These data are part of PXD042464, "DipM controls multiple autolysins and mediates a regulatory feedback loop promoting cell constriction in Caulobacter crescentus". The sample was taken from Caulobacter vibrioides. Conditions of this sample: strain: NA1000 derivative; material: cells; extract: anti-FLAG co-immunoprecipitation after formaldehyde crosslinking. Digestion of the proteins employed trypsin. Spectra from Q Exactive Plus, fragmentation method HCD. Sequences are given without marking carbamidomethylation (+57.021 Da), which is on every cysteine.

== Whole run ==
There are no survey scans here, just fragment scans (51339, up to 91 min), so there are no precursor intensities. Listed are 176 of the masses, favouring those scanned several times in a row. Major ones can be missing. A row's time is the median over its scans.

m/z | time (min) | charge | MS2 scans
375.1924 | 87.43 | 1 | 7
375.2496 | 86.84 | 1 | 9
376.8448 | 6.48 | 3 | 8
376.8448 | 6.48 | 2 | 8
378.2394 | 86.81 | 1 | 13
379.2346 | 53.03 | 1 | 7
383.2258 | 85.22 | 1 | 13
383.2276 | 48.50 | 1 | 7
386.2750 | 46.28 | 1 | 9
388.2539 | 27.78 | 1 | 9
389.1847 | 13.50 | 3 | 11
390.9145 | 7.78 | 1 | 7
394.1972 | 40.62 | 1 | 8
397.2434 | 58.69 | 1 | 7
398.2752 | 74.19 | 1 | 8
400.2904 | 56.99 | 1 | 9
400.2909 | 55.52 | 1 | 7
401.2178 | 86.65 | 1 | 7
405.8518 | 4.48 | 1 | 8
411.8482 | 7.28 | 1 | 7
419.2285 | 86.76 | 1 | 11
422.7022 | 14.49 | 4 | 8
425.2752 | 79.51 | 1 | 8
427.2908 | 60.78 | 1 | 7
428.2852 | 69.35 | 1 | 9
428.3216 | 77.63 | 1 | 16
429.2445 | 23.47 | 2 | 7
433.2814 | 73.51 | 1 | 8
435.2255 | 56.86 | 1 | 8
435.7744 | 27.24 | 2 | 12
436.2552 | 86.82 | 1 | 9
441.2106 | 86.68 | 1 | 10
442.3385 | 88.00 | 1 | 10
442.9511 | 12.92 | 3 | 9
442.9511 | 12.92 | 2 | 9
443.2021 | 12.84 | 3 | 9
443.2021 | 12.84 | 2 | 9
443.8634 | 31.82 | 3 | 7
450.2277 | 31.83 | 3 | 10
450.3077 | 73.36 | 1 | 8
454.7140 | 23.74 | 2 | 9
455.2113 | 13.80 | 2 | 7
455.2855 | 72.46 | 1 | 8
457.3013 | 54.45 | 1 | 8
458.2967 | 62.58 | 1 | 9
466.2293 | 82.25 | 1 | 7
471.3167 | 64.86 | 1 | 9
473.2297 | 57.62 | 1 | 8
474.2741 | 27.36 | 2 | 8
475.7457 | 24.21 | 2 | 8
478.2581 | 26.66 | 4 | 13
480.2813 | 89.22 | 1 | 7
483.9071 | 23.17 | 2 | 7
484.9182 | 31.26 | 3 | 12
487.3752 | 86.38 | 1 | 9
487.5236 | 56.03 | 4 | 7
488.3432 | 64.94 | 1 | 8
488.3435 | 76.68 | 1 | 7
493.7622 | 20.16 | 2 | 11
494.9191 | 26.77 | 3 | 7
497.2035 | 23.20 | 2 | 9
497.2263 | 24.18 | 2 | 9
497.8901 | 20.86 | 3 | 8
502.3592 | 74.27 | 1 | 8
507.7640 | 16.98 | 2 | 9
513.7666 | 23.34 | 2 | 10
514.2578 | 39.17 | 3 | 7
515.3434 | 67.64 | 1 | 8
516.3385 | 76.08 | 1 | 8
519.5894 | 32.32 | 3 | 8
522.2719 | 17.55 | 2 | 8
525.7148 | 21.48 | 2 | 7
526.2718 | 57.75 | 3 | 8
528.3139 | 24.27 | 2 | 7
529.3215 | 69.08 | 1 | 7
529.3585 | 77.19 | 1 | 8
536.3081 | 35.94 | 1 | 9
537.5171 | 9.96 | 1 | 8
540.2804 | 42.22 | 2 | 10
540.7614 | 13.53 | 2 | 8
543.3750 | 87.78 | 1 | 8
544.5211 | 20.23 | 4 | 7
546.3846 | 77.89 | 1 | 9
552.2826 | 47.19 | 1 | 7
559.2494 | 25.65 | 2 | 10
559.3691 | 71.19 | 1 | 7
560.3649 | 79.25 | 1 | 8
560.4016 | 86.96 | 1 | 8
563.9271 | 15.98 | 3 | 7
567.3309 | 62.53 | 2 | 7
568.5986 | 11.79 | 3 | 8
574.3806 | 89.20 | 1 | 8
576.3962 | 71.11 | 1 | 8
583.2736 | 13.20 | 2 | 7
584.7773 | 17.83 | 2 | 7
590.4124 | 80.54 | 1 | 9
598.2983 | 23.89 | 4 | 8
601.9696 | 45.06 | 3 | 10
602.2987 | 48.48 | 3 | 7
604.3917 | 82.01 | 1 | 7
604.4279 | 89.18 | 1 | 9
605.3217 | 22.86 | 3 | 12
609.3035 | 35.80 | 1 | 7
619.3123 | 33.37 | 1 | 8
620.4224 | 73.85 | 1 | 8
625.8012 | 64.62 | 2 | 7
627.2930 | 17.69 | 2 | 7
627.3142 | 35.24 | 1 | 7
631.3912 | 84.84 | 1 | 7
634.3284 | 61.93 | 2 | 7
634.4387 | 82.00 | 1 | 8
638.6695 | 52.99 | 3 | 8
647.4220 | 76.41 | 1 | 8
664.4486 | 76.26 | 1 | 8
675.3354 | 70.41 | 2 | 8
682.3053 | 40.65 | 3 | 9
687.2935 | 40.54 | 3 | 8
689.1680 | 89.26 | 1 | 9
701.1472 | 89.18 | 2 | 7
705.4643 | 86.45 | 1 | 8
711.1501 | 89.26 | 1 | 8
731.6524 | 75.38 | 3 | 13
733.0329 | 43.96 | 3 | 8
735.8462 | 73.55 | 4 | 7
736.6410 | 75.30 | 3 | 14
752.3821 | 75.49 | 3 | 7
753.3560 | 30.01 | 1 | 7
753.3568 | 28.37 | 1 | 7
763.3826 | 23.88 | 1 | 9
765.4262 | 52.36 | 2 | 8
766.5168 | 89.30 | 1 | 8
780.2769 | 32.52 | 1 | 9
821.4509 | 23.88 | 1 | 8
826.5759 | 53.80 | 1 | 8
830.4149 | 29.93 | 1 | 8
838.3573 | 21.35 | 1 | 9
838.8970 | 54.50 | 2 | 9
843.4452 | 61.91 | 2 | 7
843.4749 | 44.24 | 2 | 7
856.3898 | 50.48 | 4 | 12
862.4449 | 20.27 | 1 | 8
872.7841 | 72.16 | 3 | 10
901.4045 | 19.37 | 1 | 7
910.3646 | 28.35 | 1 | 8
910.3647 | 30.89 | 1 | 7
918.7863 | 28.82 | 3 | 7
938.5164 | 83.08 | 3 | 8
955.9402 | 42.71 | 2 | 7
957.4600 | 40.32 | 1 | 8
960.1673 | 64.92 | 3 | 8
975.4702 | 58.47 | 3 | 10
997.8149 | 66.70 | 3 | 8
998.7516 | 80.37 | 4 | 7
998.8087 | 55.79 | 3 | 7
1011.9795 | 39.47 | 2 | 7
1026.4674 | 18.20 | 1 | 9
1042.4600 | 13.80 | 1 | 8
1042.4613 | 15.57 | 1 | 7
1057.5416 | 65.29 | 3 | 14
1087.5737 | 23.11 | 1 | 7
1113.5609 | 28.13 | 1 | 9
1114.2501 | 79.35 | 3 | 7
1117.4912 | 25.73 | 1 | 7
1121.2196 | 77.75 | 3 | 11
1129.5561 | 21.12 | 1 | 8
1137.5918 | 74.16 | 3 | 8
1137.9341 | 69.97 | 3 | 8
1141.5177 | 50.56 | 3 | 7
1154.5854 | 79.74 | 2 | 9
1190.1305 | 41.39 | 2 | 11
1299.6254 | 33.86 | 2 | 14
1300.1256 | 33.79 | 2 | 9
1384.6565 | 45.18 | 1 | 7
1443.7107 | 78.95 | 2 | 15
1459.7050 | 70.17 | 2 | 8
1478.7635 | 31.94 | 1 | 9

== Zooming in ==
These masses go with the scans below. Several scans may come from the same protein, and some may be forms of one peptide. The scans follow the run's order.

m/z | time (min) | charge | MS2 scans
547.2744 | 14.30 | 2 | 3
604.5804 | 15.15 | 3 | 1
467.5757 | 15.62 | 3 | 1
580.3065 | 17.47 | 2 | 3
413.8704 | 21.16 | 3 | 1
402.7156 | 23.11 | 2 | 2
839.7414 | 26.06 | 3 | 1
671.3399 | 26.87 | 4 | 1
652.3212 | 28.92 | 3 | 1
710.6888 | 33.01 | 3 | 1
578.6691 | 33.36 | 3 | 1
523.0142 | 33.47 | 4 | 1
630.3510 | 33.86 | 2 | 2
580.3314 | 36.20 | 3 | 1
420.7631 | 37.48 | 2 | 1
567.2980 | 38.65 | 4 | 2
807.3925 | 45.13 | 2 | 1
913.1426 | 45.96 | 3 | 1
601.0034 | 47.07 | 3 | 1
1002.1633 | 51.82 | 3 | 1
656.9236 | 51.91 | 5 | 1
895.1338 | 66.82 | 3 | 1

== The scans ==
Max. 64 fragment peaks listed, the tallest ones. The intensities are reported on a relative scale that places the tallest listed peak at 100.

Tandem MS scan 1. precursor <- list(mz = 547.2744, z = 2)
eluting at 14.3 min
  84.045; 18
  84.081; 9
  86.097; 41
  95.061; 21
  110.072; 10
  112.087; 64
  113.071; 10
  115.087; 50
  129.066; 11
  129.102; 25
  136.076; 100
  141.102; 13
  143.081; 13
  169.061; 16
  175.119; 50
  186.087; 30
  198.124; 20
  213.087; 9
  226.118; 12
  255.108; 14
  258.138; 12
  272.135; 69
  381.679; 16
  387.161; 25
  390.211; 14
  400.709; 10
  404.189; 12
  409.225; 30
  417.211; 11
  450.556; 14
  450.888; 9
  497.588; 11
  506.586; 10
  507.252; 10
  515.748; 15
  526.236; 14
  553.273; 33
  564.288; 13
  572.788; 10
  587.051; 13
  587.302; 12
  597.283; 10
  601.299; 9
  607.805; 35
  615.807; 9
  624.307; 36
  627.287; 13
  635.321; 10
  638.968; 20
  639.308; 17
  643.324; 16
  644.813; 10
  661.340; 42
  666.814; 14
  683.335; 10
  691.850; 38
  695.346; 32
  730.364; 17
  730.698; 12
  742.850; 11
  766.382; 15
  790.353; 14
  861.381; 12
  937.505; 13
Proposed peptide: no confident match

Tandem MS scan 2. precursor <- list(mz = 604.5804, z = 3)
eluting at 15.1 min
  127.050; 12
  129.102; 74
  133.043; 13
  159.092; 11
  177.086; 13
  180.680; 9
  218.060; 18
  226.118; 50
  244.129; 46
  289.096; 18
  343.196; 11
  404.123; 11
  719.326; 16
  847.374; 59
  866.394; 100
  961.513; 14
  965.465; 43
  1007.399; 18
Proposed peptide: CGADWSKCPCREGASA (fairly confident, 90%)
Assigned peaks:
133.043  a1
159.092  immonium W
177.086  y2
218.060  b2
289.096  b3
404.123  b4
847.374  y8
1007.399  y9

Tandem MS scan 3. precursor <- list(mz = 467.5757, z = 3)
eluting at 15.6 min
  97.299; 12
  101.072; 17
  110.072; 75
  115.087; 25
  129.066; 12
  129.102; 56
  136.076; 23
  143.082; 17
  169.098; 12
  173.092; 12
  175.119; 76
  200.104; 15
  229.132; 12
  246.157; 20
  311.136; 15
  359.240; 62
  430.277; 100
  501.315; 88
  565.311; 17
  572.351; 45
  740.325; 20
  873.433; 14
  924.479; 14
Proposed peptide: EAQAKDDAAAALAR (confident, 99%)
Assigned peaks:
101.072  immonium Q
115.087  internal AA-CO
143.082  internal AA
173.092  a2
175.119  y1
200.104  internal AQ
229.132  y2-NH3
246.157  y2
311.136  b3-H2O
359.240  y3
430.277  y4
501.315  y5
572.351  y6
740.325  b7-H2O

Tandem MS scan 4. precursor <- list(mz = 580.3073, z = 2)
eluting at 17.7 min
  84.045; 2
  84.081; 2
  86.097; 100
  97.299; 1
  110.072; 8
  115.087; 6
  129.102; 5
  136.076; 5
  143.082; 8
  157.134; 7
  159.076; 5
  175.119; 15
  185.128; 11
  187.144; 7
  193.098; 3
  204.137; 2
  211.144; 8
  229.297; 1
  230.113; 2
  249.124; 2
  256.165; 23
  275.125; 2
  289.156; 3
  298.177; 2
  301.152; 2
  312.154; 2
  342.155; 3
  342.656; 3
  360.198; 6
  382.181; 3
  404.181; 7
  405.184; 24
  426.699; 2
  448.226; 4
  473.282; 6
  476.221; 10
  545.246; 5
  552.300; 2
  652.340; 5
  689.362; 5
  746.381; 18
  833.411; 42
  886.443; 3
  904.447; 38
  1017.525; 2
Proposed peptide: AAIASGSELGQR (confident, 99%)
Assigned peaks:
84.045  immonium E-H2O
86.097  immonium L/I
115.087  a2
143.082  b2
157.134  internal AI-CO
159.076  internal AS
175.119  y1
185.128  internal AI
256.165  b3
360.198  y3
473.282  y4
689.362  y6
746.381  y7
833.411  y8
886.443  y9-H2O
904.447  y9
1017.525  y10

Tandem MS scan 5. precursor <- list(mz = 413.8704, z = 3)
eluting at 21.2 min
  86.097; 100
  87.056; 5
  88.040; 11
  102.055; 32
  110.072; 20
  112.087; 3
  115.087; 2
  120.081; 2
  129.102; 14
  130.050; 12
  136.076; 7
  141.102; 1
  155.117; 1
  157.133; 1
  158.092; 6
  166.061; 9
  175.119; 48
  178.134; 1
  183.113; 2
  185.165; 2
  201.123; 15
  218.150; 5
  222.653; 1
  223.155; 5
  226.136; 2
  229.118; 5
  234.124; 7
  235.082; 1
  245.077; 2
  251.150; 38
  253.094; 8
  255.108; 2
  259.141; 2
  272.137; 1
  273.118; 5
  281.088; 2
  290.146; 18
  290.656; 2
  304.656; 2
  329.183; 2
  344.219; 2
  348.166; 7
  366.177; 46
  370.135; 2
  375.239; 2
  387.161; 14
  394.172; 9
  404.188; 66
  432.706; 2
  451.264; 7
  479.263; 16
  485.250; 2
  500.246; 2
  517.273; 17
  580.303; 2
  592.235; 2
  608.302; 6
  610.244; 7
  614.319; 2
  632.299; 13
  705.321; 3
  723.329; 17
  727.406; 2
Proposed peptide: LHDLEDLNDR (confident, 99%)
Assigned peaks:
86.097  immonium L/I
87.056  immonium N
88.040  immonium D
102.055  immonium E
110.072  immonium H
112.087  immonium R-NH3
158.092  y1-NH3
175.119  y1
201.123  internal DL-CO
223.155  a2
229.118  internal DL
245.077  internal ED
251.150  b2
253.094  internal HD
259.141  y4++
272.137  y2-H2O
273.118  y2-NH3
290.146  y2
304.656  b5++
348.166  b3-H2O
366.177  b3
387.161  y3-NH3
404.188  y3
451.264  a4
479.263  b4
500.246  y4-NH3
517.273  y4
608.302  b5
632.299  y5
705.321  b6-H2O
723.329  b6

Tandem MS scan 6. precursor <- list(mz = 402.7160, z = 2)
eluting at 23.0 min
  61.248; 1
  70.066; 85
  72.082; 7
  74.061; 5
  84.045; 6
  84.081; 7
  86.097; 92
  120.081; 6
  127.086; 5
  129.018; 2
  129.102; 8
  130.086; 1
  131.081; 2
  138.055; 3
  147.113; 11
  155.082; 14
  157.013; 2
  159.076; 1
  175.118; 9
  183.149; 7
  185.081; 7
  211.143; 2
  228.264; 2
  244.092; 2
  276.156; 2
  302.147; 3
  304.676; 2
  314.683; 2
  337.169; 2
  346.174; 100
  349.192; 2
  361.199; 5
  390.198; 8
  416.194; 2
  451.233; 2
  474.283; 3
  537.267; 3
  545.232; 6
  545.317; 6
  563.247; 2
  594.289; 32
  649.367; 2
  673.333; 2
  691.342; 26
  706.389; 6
Proposed peptide: LPGFNEK (confident, 99%)
Assigned peaks:
70.066  immonium P
84.045  immonium E-H2O
84.081  immonium K-NH3
86.097  immonium L/I
120.081  immonium F
127.086  internal PG-CO
129.102  y1-H2O
130.086  y1-NH3
147.113  y1
155.082  internal PG
183.149  a2
211.143  b2
244.092  internal NE
276.156  y2
337.169  y6-H2O++
346.174  y6++
390.198  y3
416.194  internal PGFN
537.267  y4
545.232  internal PGFNE
594.289  y5
673.333  y6-H2O
691.342  y6

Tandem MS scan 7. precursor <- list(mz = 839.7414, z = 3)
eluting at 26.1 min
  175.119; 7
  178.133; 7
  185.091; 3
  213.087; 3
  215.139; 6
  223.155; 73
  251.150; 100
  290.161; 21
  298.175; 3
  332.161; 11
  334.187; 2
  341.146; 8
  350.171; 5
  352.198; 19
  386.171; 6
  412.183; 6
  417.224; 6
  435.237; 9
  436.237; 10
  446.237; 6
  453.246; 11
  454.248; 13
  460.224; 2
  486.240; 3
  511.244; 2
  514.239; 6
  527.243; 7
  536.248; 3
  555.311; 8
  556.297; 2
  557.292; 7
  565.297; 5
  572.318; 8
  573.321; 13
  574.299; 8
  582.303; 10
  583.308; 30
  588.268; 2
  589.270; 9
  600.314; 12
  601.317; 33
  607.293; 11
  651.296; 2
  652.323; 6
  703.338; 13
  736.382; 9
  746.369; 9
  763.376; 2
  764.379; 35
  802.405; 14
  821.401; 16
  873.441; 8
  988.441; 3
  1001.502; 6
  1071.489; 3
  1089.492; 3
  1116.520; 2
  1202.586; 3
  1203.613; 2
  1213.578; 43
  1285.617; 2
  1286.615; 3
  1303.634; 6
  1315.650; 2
Proposed peptide: no peptide assigned

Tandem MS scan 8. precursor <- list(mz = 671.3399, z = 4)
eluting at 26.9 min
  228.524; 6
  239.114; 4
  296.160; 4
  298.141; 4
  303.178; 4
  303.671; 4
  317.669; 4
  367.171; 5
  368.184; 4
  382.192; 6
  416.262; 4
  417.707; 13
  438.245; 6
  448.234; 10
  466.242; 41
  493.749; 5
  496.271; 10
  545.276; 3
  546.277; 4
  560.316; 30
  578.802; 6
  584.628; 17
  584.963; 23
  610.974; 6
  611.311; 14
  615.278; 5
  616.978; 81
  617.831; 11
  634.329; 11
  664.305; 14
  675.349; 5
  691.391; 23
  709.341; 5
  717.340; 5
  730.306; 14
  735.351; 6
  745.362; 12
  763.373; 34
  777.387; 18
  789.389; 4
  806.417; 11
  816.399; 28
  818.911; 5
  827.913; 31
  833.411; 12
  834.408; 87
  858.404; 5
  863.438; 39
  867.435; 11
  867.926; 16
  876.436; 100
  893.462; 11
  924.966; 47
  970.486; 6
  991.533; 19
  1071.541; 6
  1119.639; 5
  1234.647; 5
Proposed peptide: VGAHTPAEAPPTGFDDKKGDFQLQR (confident, 99%)
Assigned peaks:
239.114  internal HT
296.160  internal PPT
298.141  internal PAE
303.178  y2
317.669  b7++
367.171  internal GAHT
382.192  b8++
416.262  y3
417.707  b9++
438.245  a5
448.234  b5-H2O
466.242  b5
496.271  y8++
560.316  y9++
584.628  y15+++
584.963  y15+++ isotope
615.278  internal PPTGFD
616.978  y16+++
617.831  y10++
634.329  b7
675.349  y11++
691.391  y5
745.362  b8-H2O
763.373  b8
777.387  y13++
789.389  y6-NH3
806.417  y6
816.399  b9-H2O
818.911  y14-H2O++
827.913  y14++
834.408  b9
863.438  y7
867.435  y15-H2O++
867.926  y15-NH3++
876.436  y15++
924.966  y16++
991.533  y8
1119.639  y9
1234.647  y10

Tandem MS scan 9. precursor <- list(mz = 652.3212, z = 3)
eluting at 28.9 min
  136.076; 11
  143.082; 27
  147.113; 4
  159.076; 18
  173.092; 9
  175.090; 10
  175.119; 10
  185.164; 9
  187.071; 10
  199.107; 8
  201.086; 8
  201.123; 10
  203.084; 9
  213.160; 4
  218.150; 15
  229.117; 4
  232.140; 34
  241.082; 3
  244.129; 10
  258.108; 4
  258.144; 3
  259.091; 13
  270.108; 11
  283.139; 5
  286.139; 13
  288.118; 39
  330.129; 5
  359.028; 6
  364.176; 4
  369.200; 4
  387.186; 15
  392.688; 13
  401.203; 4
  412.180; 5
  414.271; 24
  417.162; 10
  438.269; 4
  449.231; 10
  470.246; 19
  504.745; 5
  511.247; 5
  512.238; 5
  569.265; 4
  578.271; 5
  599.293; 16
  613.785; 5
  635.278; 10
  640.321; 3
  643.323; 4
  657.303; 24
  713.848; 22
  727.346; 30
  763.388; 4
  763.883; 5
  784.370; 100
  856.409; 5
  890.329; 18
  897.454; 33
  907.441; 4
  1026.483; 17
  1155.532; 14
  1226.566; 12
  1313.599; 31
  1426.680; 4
Proposed peptide: AATGEVISAEELGGAETHGR (confident, 99%)
Assigned peaks:
143.082  b2
159.076  internal TG
173.092  internal AT
175.119  y1
185.164  internal VI-CO
187.071  internal GE
201.086  internal AE
201.123  internal IS
213.160  internal VI
229.117  internal EV
232.140  y2
241.082  internal EE-H2O
244.129  b3
258.108  internal GAE
259.091  internal EE
270.108  internal TGE-H2O
283.139  b4-H2O
286.139  internal GEV
288.118  internal TGE
330.129  internal AEE
364.176  y7++
369.200  y3
387.186  internal TGEV
392.688  y8++
401.203  internal ISAE
412.180  b5-H2O
417.162  internal SAEE
449.231  y9++
470.246  y4
504.745  y10-H2O++
511.247  b6-H2O
569.265  y11-H2O++
578.271  y11++
599.293  y5
613.785  y12++
657.303  y13++
713.848  y14++
727.346  y7
763.388  y15++
763.883  y15++ isotope
784.370  y8
856.409  y17++
897.454  y9
1026.483  y10
1155.532  y11
1226.566  y12
1313.599  y13
1426.680  y14

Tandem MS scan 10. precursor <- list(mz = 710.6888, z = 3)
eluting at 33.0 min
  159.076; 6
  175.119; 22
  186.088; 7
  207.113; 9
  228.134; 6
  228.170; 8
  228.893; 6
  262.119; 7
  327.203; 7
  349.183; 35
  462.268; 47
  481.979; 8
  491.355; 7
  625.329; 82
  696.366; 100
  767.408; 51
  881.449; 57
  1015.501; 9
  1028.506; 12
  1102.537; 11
Proposed peptide: VKAVDTTGAGDSFNAAYLSSR (confident, 99%)
Assigned peaks:
159.076  internal TG
175.119  y1
186.088  internal NA
228.170  b2
262.119  internal FN
349.183  y3
462.268  y4
625.329  y5
696.366  y6
767.408  y7
881.449  y8
1015.501  b11
1028.506  y9
1102.537  b12

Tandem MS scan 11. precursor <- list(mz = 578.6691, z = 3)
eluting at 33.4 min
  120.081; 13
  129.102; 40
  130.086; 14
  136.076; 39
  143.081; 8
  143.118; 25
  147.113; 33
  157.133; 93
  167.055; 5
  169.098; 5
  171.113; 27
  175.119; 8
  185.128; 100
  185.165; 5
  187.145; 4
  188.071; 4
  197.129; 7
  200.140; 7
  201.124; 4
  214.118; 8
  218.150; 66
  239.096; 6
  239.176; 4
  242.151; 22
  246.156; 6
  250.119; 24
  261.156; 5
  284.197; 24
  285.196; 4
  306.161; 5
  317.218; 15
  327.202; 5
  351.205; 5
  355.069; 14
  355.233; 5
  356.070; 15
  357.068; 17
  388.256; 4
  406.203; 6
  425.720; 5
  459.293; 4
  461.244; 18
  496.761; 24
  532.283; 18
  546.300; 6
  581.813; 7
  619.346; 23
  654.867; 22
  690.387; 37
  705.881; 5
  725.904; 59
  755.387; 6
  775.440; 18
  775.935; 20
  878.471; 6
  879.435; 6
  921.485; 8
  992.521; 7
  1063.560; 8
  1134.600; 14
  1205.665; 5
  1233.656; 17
Proposed peptide: ALVAAAPERGPELAAVAK (confident, 99%)
Assigned peaks:
129.102  y1-H2O
130.086  y1-NH3
143.081  internal AA
143.118  internal VA-CO
147.113  y1
157.133  a2
169.098  internal AP
171.113  internal VA
185.128  b2
200.140  y2-H2O
201.124  y2-NH3
214.118  internal AAA
218.150  y2
242.151  internal VAA
284.197  b3
317.218  y3
355.233  b4
388.256  y4
459.293  y5
581.813  b12++
619.346  y12++
654.867  y13++
690.387  y14++
725.904  y15++
775.440  y16++
775.935  y16++ isotope

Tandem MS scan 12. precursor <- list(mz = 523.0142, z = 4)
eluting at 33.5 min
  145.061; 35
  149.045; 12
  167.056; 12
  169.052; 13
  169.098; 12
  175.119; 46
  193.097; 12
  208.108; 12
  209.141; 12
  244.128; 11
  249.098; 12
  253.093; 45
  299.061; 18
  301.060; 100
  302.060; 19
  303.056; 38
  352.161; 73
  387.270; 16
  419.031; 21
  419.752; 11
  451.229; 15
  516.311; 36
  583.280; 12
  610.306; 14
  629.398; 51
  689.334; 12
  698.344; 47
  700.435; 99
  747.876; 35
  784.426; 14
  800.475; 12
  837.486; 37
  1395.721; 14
Proposed peptide: SGVVDHVAENDEHALEIVR (confident, 99%)
Assigned peaks:
145.061  b2
175.119  y1
244.128  b3
253.093  internal DH
352.161  internal VDH
387.270  y3
451.229  internal VVDH
516.311  y4
629.398  y5
689.334  y12-H2O++
698.344  y12++
700.435  y6
747.876  y13++
837.486  y7

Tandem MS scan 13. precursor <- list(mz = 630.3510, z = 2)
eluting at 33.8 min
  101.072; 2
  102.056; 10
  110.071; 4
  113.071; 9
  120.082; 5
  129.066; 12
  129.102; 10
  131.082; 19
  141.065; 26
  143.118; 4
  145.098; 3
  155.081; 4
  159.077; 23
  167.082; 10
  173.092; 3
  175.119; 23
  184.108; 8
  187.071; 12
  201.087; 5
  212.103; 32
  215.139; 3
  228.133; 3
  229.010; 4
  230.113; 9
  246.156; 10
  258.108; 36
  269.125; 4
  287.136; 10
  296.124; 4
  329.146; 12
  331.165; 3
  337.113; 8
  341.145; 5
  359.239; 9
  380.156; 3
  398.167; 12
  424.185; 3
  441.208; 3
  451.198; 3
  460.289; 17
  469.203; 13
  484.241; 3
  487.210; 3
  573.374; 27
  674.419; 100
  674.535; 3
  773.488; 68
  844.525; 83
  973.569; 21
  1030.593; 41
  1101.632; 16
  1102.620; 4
Proposed peptide: GTAGEAVTLTIAR (confident, 99%)
Assigned peaks:
101.072  internal AG-CO
102.056  immonium E
129.066  internal AG
131.082  a2
141.065  b2-H2O
145.098  internal TA-CO
155.081  internal TA-H2O
159.077  b2
173.092  internal TA
175.119  y1
187.071  internal GE
201.087  internal EA
212.103  b3-H2O
215.139  internal TL
230.113  b3
246.156  y2
258.108  internal AGE
269.125  b4-H2O
287.136  b4
329.146  internal AGEA
359.239  y3
398.167  b5-H2O
460.289  y4
469.203  b6-H2O
487.210  b6
573.374  y5
674.419  y6
773.488  y7
844.525  y8
973.569  y9
1030.593  y10
1101.632  y11

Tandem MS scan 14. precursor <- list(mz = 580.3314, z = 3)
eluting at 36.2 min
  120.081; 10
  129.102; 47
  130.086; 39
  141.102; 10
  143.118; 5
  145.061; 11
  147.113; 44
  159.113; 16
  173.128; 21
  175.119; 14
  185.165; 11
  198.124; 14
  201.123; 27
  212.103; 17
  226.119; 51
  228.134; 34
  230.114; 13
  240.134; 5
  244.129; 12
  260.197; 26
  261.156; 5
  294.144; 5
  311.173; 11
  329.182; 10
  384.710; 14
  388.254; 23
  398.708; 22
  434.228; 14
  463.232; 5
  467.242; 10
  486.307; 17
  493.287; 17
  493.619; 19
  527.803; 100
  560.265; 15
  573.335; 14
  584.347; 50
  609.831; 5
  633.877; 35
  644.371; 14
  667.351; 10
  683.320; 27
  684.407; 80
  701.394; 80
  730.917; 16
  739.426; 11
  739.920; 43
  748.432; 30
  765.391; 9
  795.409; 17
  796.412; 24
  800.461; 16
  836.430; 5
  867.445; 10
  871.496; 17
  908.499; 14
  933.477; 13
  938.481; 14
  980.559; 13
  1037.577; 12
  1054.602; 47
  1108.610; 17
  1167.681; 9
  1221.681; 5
Proposed peptide: GSVQTVIPLRGGADGALK (confident, 99%)
Assigned peaks:
129.102  y1-H2O
130.086  y1-NH3
145.061  b2
147.113  y1
173.128  internal TV-CO
201.123  internal TV
212.103  internal QT-H2O
226.119  b3-H2O
228.134  internal VQ
230.114  internal QT
244.129  b3
260.197  y2
311.173  internal VQT-H2O
329.182  internal VQT
388.254  y4
527.803  y11++
584.347  y12++
633.877  y13++
684.407  y14++
739.426  y15-H2O++
739.920  y15-NH3++
748.432  y15++
1037.577  y11-NH3
1054.602  y11
1167.681  y12

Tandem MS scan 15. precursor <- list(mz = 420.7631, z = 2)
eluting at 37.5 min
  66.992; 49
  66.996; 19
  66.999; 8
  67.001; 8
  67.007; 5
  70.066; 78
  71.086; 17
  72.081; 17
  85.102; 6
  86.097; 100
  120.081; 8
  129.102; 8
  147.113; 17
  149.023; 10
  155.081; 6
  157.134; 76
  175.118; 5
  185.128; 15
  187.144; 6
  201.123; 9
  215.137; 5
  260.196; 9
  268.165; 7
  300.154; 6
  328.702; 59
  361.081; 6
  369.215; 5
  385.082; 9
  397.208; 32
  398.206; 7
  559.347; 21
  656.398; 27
Proposed peptide: ALPGLEIK (fairly confident, 95%)
Assigned peaks:
70.066  immonium P
86.097  immonium L/I
129.102  y1-H2O
147.113  y1
155.081  internal PG
157.134  a2
185.128  b2
260.196  y2
268.165  internal LPG
300.154  internal GLE
328.702  y6++
397.208  internal PGLE
559.347  y5
656.398  y6

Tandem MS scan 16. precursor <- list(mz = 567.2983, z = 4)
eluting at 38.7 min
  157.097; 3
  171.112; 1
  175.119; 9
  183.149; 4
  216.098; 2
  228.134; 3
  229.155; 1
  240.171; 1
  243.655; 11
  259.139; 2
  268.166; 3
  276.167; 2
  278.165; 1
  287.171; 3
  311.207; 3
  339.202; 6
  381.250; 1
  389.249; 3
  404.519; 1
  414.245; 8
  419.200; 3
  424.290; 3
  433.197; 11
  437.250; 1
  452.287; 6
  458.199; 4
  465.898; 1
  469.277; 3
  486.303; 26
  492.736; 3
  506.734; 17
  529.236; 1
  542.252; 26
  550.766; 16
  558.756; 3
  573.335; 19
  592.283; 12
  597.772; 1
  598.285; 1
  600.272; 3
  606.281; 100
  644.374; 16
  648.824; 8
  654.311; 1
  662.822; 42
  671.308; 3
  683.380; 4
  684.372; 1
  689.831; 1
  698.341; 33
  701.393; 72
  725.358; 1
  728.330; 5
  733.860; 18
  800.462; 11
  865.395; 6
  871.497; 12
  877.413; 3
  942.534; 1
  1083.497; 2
Proposed peptide: no confident match

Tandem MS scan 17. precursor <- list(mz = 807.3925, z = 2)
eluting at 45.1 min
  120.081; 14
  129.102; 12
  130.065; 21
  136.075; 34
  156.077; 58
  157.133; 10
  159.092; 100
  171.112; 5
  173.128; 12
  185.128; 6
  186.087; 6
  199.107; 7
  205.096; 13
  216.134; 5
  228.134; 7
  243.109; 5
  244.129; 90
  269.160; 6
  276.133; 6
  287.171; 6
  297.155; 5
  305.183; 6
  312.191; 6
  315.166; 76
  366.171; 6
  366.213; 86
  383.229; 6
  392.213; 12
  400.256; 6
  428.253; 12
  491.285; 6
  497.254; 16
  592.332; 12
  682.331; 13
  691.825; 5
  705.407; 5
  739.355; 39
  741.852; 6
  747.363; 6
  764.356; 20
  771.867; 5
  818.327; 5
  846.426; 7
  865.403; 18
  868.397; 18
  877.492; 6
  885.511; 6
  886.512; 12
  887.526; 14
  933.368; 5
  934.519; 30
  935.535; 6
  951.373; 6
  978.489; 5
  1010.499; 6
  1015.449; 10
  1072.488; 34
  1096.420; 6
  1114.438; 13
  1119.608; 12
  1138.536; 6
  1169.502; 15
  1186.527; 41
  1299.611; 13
Proposed peptide: SGVAINGFEGGQMPLH (confident, 99%)
Assigned peaks:
120.081  immonium F
156.077  y1
157.133  internal AI-CO
171.112  internal VA
185.128  internal AI
186.087  internal GQ
205.096  internal GF
216.134  a3
228.134  internal IN
243.109  internal GGQ
244.129  b3
269.160  y2
287.171  a4
297.155  b4-H2O
315.166  b4
366.213  y3
400.256  a5
428.253  b5
497.254  y4
682.331  y6
739.355  y7
868.397  y8
1072.488  y10
1169.502  y11-NH3
1186.527  y11
1299.611  y12

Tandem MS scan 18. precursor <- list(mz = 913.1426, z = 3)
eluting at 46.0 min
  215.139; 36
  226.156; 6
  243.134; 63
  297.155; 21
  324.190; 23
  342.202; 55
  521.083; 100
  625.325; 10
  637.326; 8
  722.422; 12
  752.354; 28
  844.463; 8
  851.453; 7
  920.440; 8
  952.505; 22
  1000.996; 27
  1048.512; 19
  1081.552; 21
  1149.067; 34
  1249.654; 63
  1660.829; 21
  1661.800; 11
Proposed peptide: ELVVPAQPKDPDAQPAETEFVTISR (fairly confident, 90%)
Assigned peaks:
215.139  a2
226.156  internal PK
243.134  b2
297.155  internal PAQ
324.190  b3-H2O
342.202  b3
625.325  y11++
637.326  internal PAQPKD
722.422  y6
851.453  y7
952.505  y8
1000.996  y18++
1081.552  y9
1149.067  y21++
1249.654  y11
1660.829  y15

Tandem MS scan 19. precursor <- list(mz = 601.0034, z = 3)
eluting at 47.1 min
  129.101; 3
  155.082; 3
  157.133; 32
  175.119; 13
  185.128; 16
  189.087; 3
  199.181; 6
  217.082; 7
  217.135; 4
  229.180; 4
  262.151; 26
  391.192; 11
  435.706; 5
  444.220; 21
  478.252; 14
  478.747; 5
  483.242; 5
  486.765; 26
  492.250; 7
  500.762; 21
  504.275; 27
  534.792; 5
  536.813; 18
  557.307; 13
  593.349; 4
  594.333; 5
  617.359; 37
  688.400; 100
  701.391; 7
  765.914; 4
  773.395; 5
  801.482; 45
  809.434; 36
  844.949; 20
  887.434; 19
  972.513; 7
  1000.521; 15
Proposed peptide: RKGNTSENLIALLESR (confident, 99%)
Assigned peaks:
157.133  internal IA-CO
175.119  y1
185.128  internal IA
189.087  internal TS
217.082  internal SE
262.151  y2
391.192  y3
435.706  b8-NH3++
444.220  b8++
492.250  b9-NH3++
500.762  b9++
504.275  y4
557.307  b5
617.359  y5
688.400  y6
773.395  b7
801.482  y7
887.434  b8
1000.521  b9

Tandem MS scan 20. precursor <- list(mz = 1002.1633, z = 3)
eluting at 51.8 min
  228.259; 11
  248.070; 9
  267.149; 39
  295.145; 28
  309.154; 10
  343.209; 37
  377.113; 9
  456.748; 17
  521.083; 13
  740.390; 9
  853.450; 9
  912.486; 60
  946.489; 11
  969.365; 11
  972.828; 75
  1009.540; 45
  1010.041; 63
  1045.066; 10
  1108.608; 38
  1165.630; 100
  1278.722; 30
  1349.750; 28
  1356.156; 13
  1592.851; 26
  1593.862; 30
Proposed peptide: FFSCESGTAPGATVGWAIGPVPTGEGKPAR (fairly confident, 90%)
Assigned peaks:
248.070  internal SC
267.149  a2
295.145  b2
343.209  y3
377.113  internal SCE
456.748  y9++
912.486  y9
969.365  b9-H2O
1009.540  y21++
1010.041  y21++ isotope
1045.066  y22++
1108.608  y11
1165.630  y12
1278.722  y13
1349.750  y14
1592.851  y16
1593.862  y16 isotope

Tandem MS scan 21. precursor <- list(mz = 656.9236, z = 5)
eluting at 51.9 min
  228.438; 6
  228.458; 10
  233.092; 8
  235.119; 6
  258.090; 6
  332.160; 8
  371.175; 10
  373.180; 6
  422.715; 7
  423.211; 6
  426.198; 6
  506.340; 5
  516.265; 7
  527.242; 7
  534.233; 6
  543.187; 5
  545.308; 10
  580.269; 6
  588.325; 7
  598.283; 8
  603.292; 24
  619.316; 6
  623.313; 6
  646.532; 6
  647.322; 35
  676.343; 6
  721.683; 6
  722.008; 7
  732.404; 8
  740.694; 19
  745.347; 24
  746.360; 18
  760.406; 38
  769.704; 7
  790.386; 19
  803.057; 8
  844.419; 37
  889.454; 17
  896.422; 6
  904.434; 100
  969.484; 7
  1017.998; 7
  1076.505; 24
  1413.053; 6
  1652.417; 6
Proposed peptide: LPCLYLVDSGGANLPHQAEVFPDRDHFGR (fairly confident, 90%)
Assigned peaks:
235.119  internal PH
258.090  internal PC
371.175  b3
516.265  y4
603.292  y15+++
623.313  y10++
647.322  b5
721.683  y19+++
740.694  y20+++
760.406  b6
769.704  y21+++
904.434  y15++
1017.998  y17++

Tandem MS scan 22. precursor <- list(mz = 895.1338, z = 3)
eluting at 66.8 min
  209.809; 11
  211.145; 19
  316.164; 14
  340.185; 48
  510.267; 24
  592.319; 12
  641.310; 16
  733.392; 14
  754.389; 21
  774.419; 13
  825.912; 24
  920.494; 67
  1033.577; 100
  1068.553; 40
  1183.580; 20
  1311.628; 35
Proposed peptide: AAQIAHSIQIPLEQDGGSLLMTFSR (fairly confident, 90%)
Assigned peaks:
211.145  internal IP
340.185  b7++
510.267  y4
592.319  b6
641.310  y5
754.389  y6
774.419  b8-H2O
825.912  y15++
920.494  b9
1033.577  b10
1068.553  y10
1183.580  y11
1311.628  y12

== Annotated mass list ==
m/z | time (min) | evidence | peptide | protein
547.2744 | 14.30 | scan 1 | not assigned | -
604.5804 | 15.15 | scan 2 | CGADWSKCPCREGASA | hemH
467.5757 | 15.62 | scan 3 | EAQAKDDAAAALAR | smc
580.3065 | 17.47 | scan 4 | AAIASGSELGQR | adk
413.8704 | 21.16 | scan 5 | LHDLEDLNDR | ptsP
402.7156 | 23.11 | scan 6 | LPGFNEK | Carboxy-terminal processing protease (A0A0H3CF90)
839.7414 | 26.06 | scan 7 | not assigned | -
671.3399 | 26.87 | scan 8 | VGAHTPAEAPPTGFDDKKGDFQLQR | Carboxy-terminal processing protease (A0A0H3CF90)
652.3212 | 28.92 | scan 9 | AATGEVISAEELGGAETHGR | Methylcrotonyl-CoA carboxylase carboxyl transferase subunit (A0A0H3CBL1)
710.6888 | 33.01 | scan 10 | VKAVDTTGAGDSFNAAYLSSR | 2-dehydro-3-deoxygluconokinase (A0A0H3C5K3)
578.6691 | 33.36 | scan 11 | ALVAAAPERGPELAAVAK | smc
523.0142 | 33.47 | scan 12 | SGVVDHVAENDEHALEIVR | Methylcrotonyl-CoA carboxylase carboxyl transferase subunit (A0A0H3CBL1)
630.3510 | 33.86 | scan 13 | GTAGEAVTLTIAR | Carboxy-terminal processing protease (A0A0H3CF90)
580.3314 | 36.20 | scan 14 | GSVQTVIPLRGGADGALK | Carboxy-terminal processing protease (A0A0H3CF90)
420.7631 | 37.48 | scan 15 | ALPGLEIK | Lipoprotein (A0A0H3CBX8)
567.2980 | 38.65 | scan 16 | not assigned | -
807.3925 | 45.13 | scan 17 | SGVAINGFEGGQMPLH | rplO
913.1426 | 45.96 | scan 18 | ELVVPAQPKDPDAQPAETEFVTISR | Pseudouridine synthase (A0A0H3C9P6)
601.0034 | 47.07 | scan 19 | RKGNTSENLIALLESR | rpsD
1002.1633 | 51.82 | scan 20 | FFSCESGTAPGATVGWAIGPVPTGEGKPAR | Lipoprotein (A0A0H3CBX8)
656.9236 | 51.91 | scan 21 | LPCLYLVDSGGANLPHQAEVFPDRDHFGR | Methylcrotonyl-CoA carboxylase carboxyl transferase subunit (A0A0H3CBL1)
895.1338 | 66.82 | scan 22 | AAQIAHSIQIPLEQDGGSLLMTFSR | Nucleoside-diphosphate-sugar epimerase (A0A0H3CAD1)

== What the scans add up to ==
- Scans 3 and 11: 2 peptides of Chromosome partition protein Smc (smc, B8GZ28). These scans cover residues 331-344 and 354-371 of its 1147 residues.
- Scans 6, 8, 13 and 14: 4 peptides of Carboxy-terminal processing protease (CCNA_03548, A0A0H3CF90). These scans cover residues 156-168, 201-207, 320-337 and 396-420 of its 464 residues.
- Scans 9, 12 and 21: 3 peptides of Methylcrotonyl-CoA carboxylase carboxyl transferase subunit (CCNA_02252, A0A0H3CBL1). These scans cover residues 137-165, 221-240 and 242-260 of its 530 residues.
- Scans 15 and 20: 2 peptides of Lipoprotein (CCNA_02379, A0A0H3CBX8). These scans cover residues 98-127 and 140-147 of its 159 residues.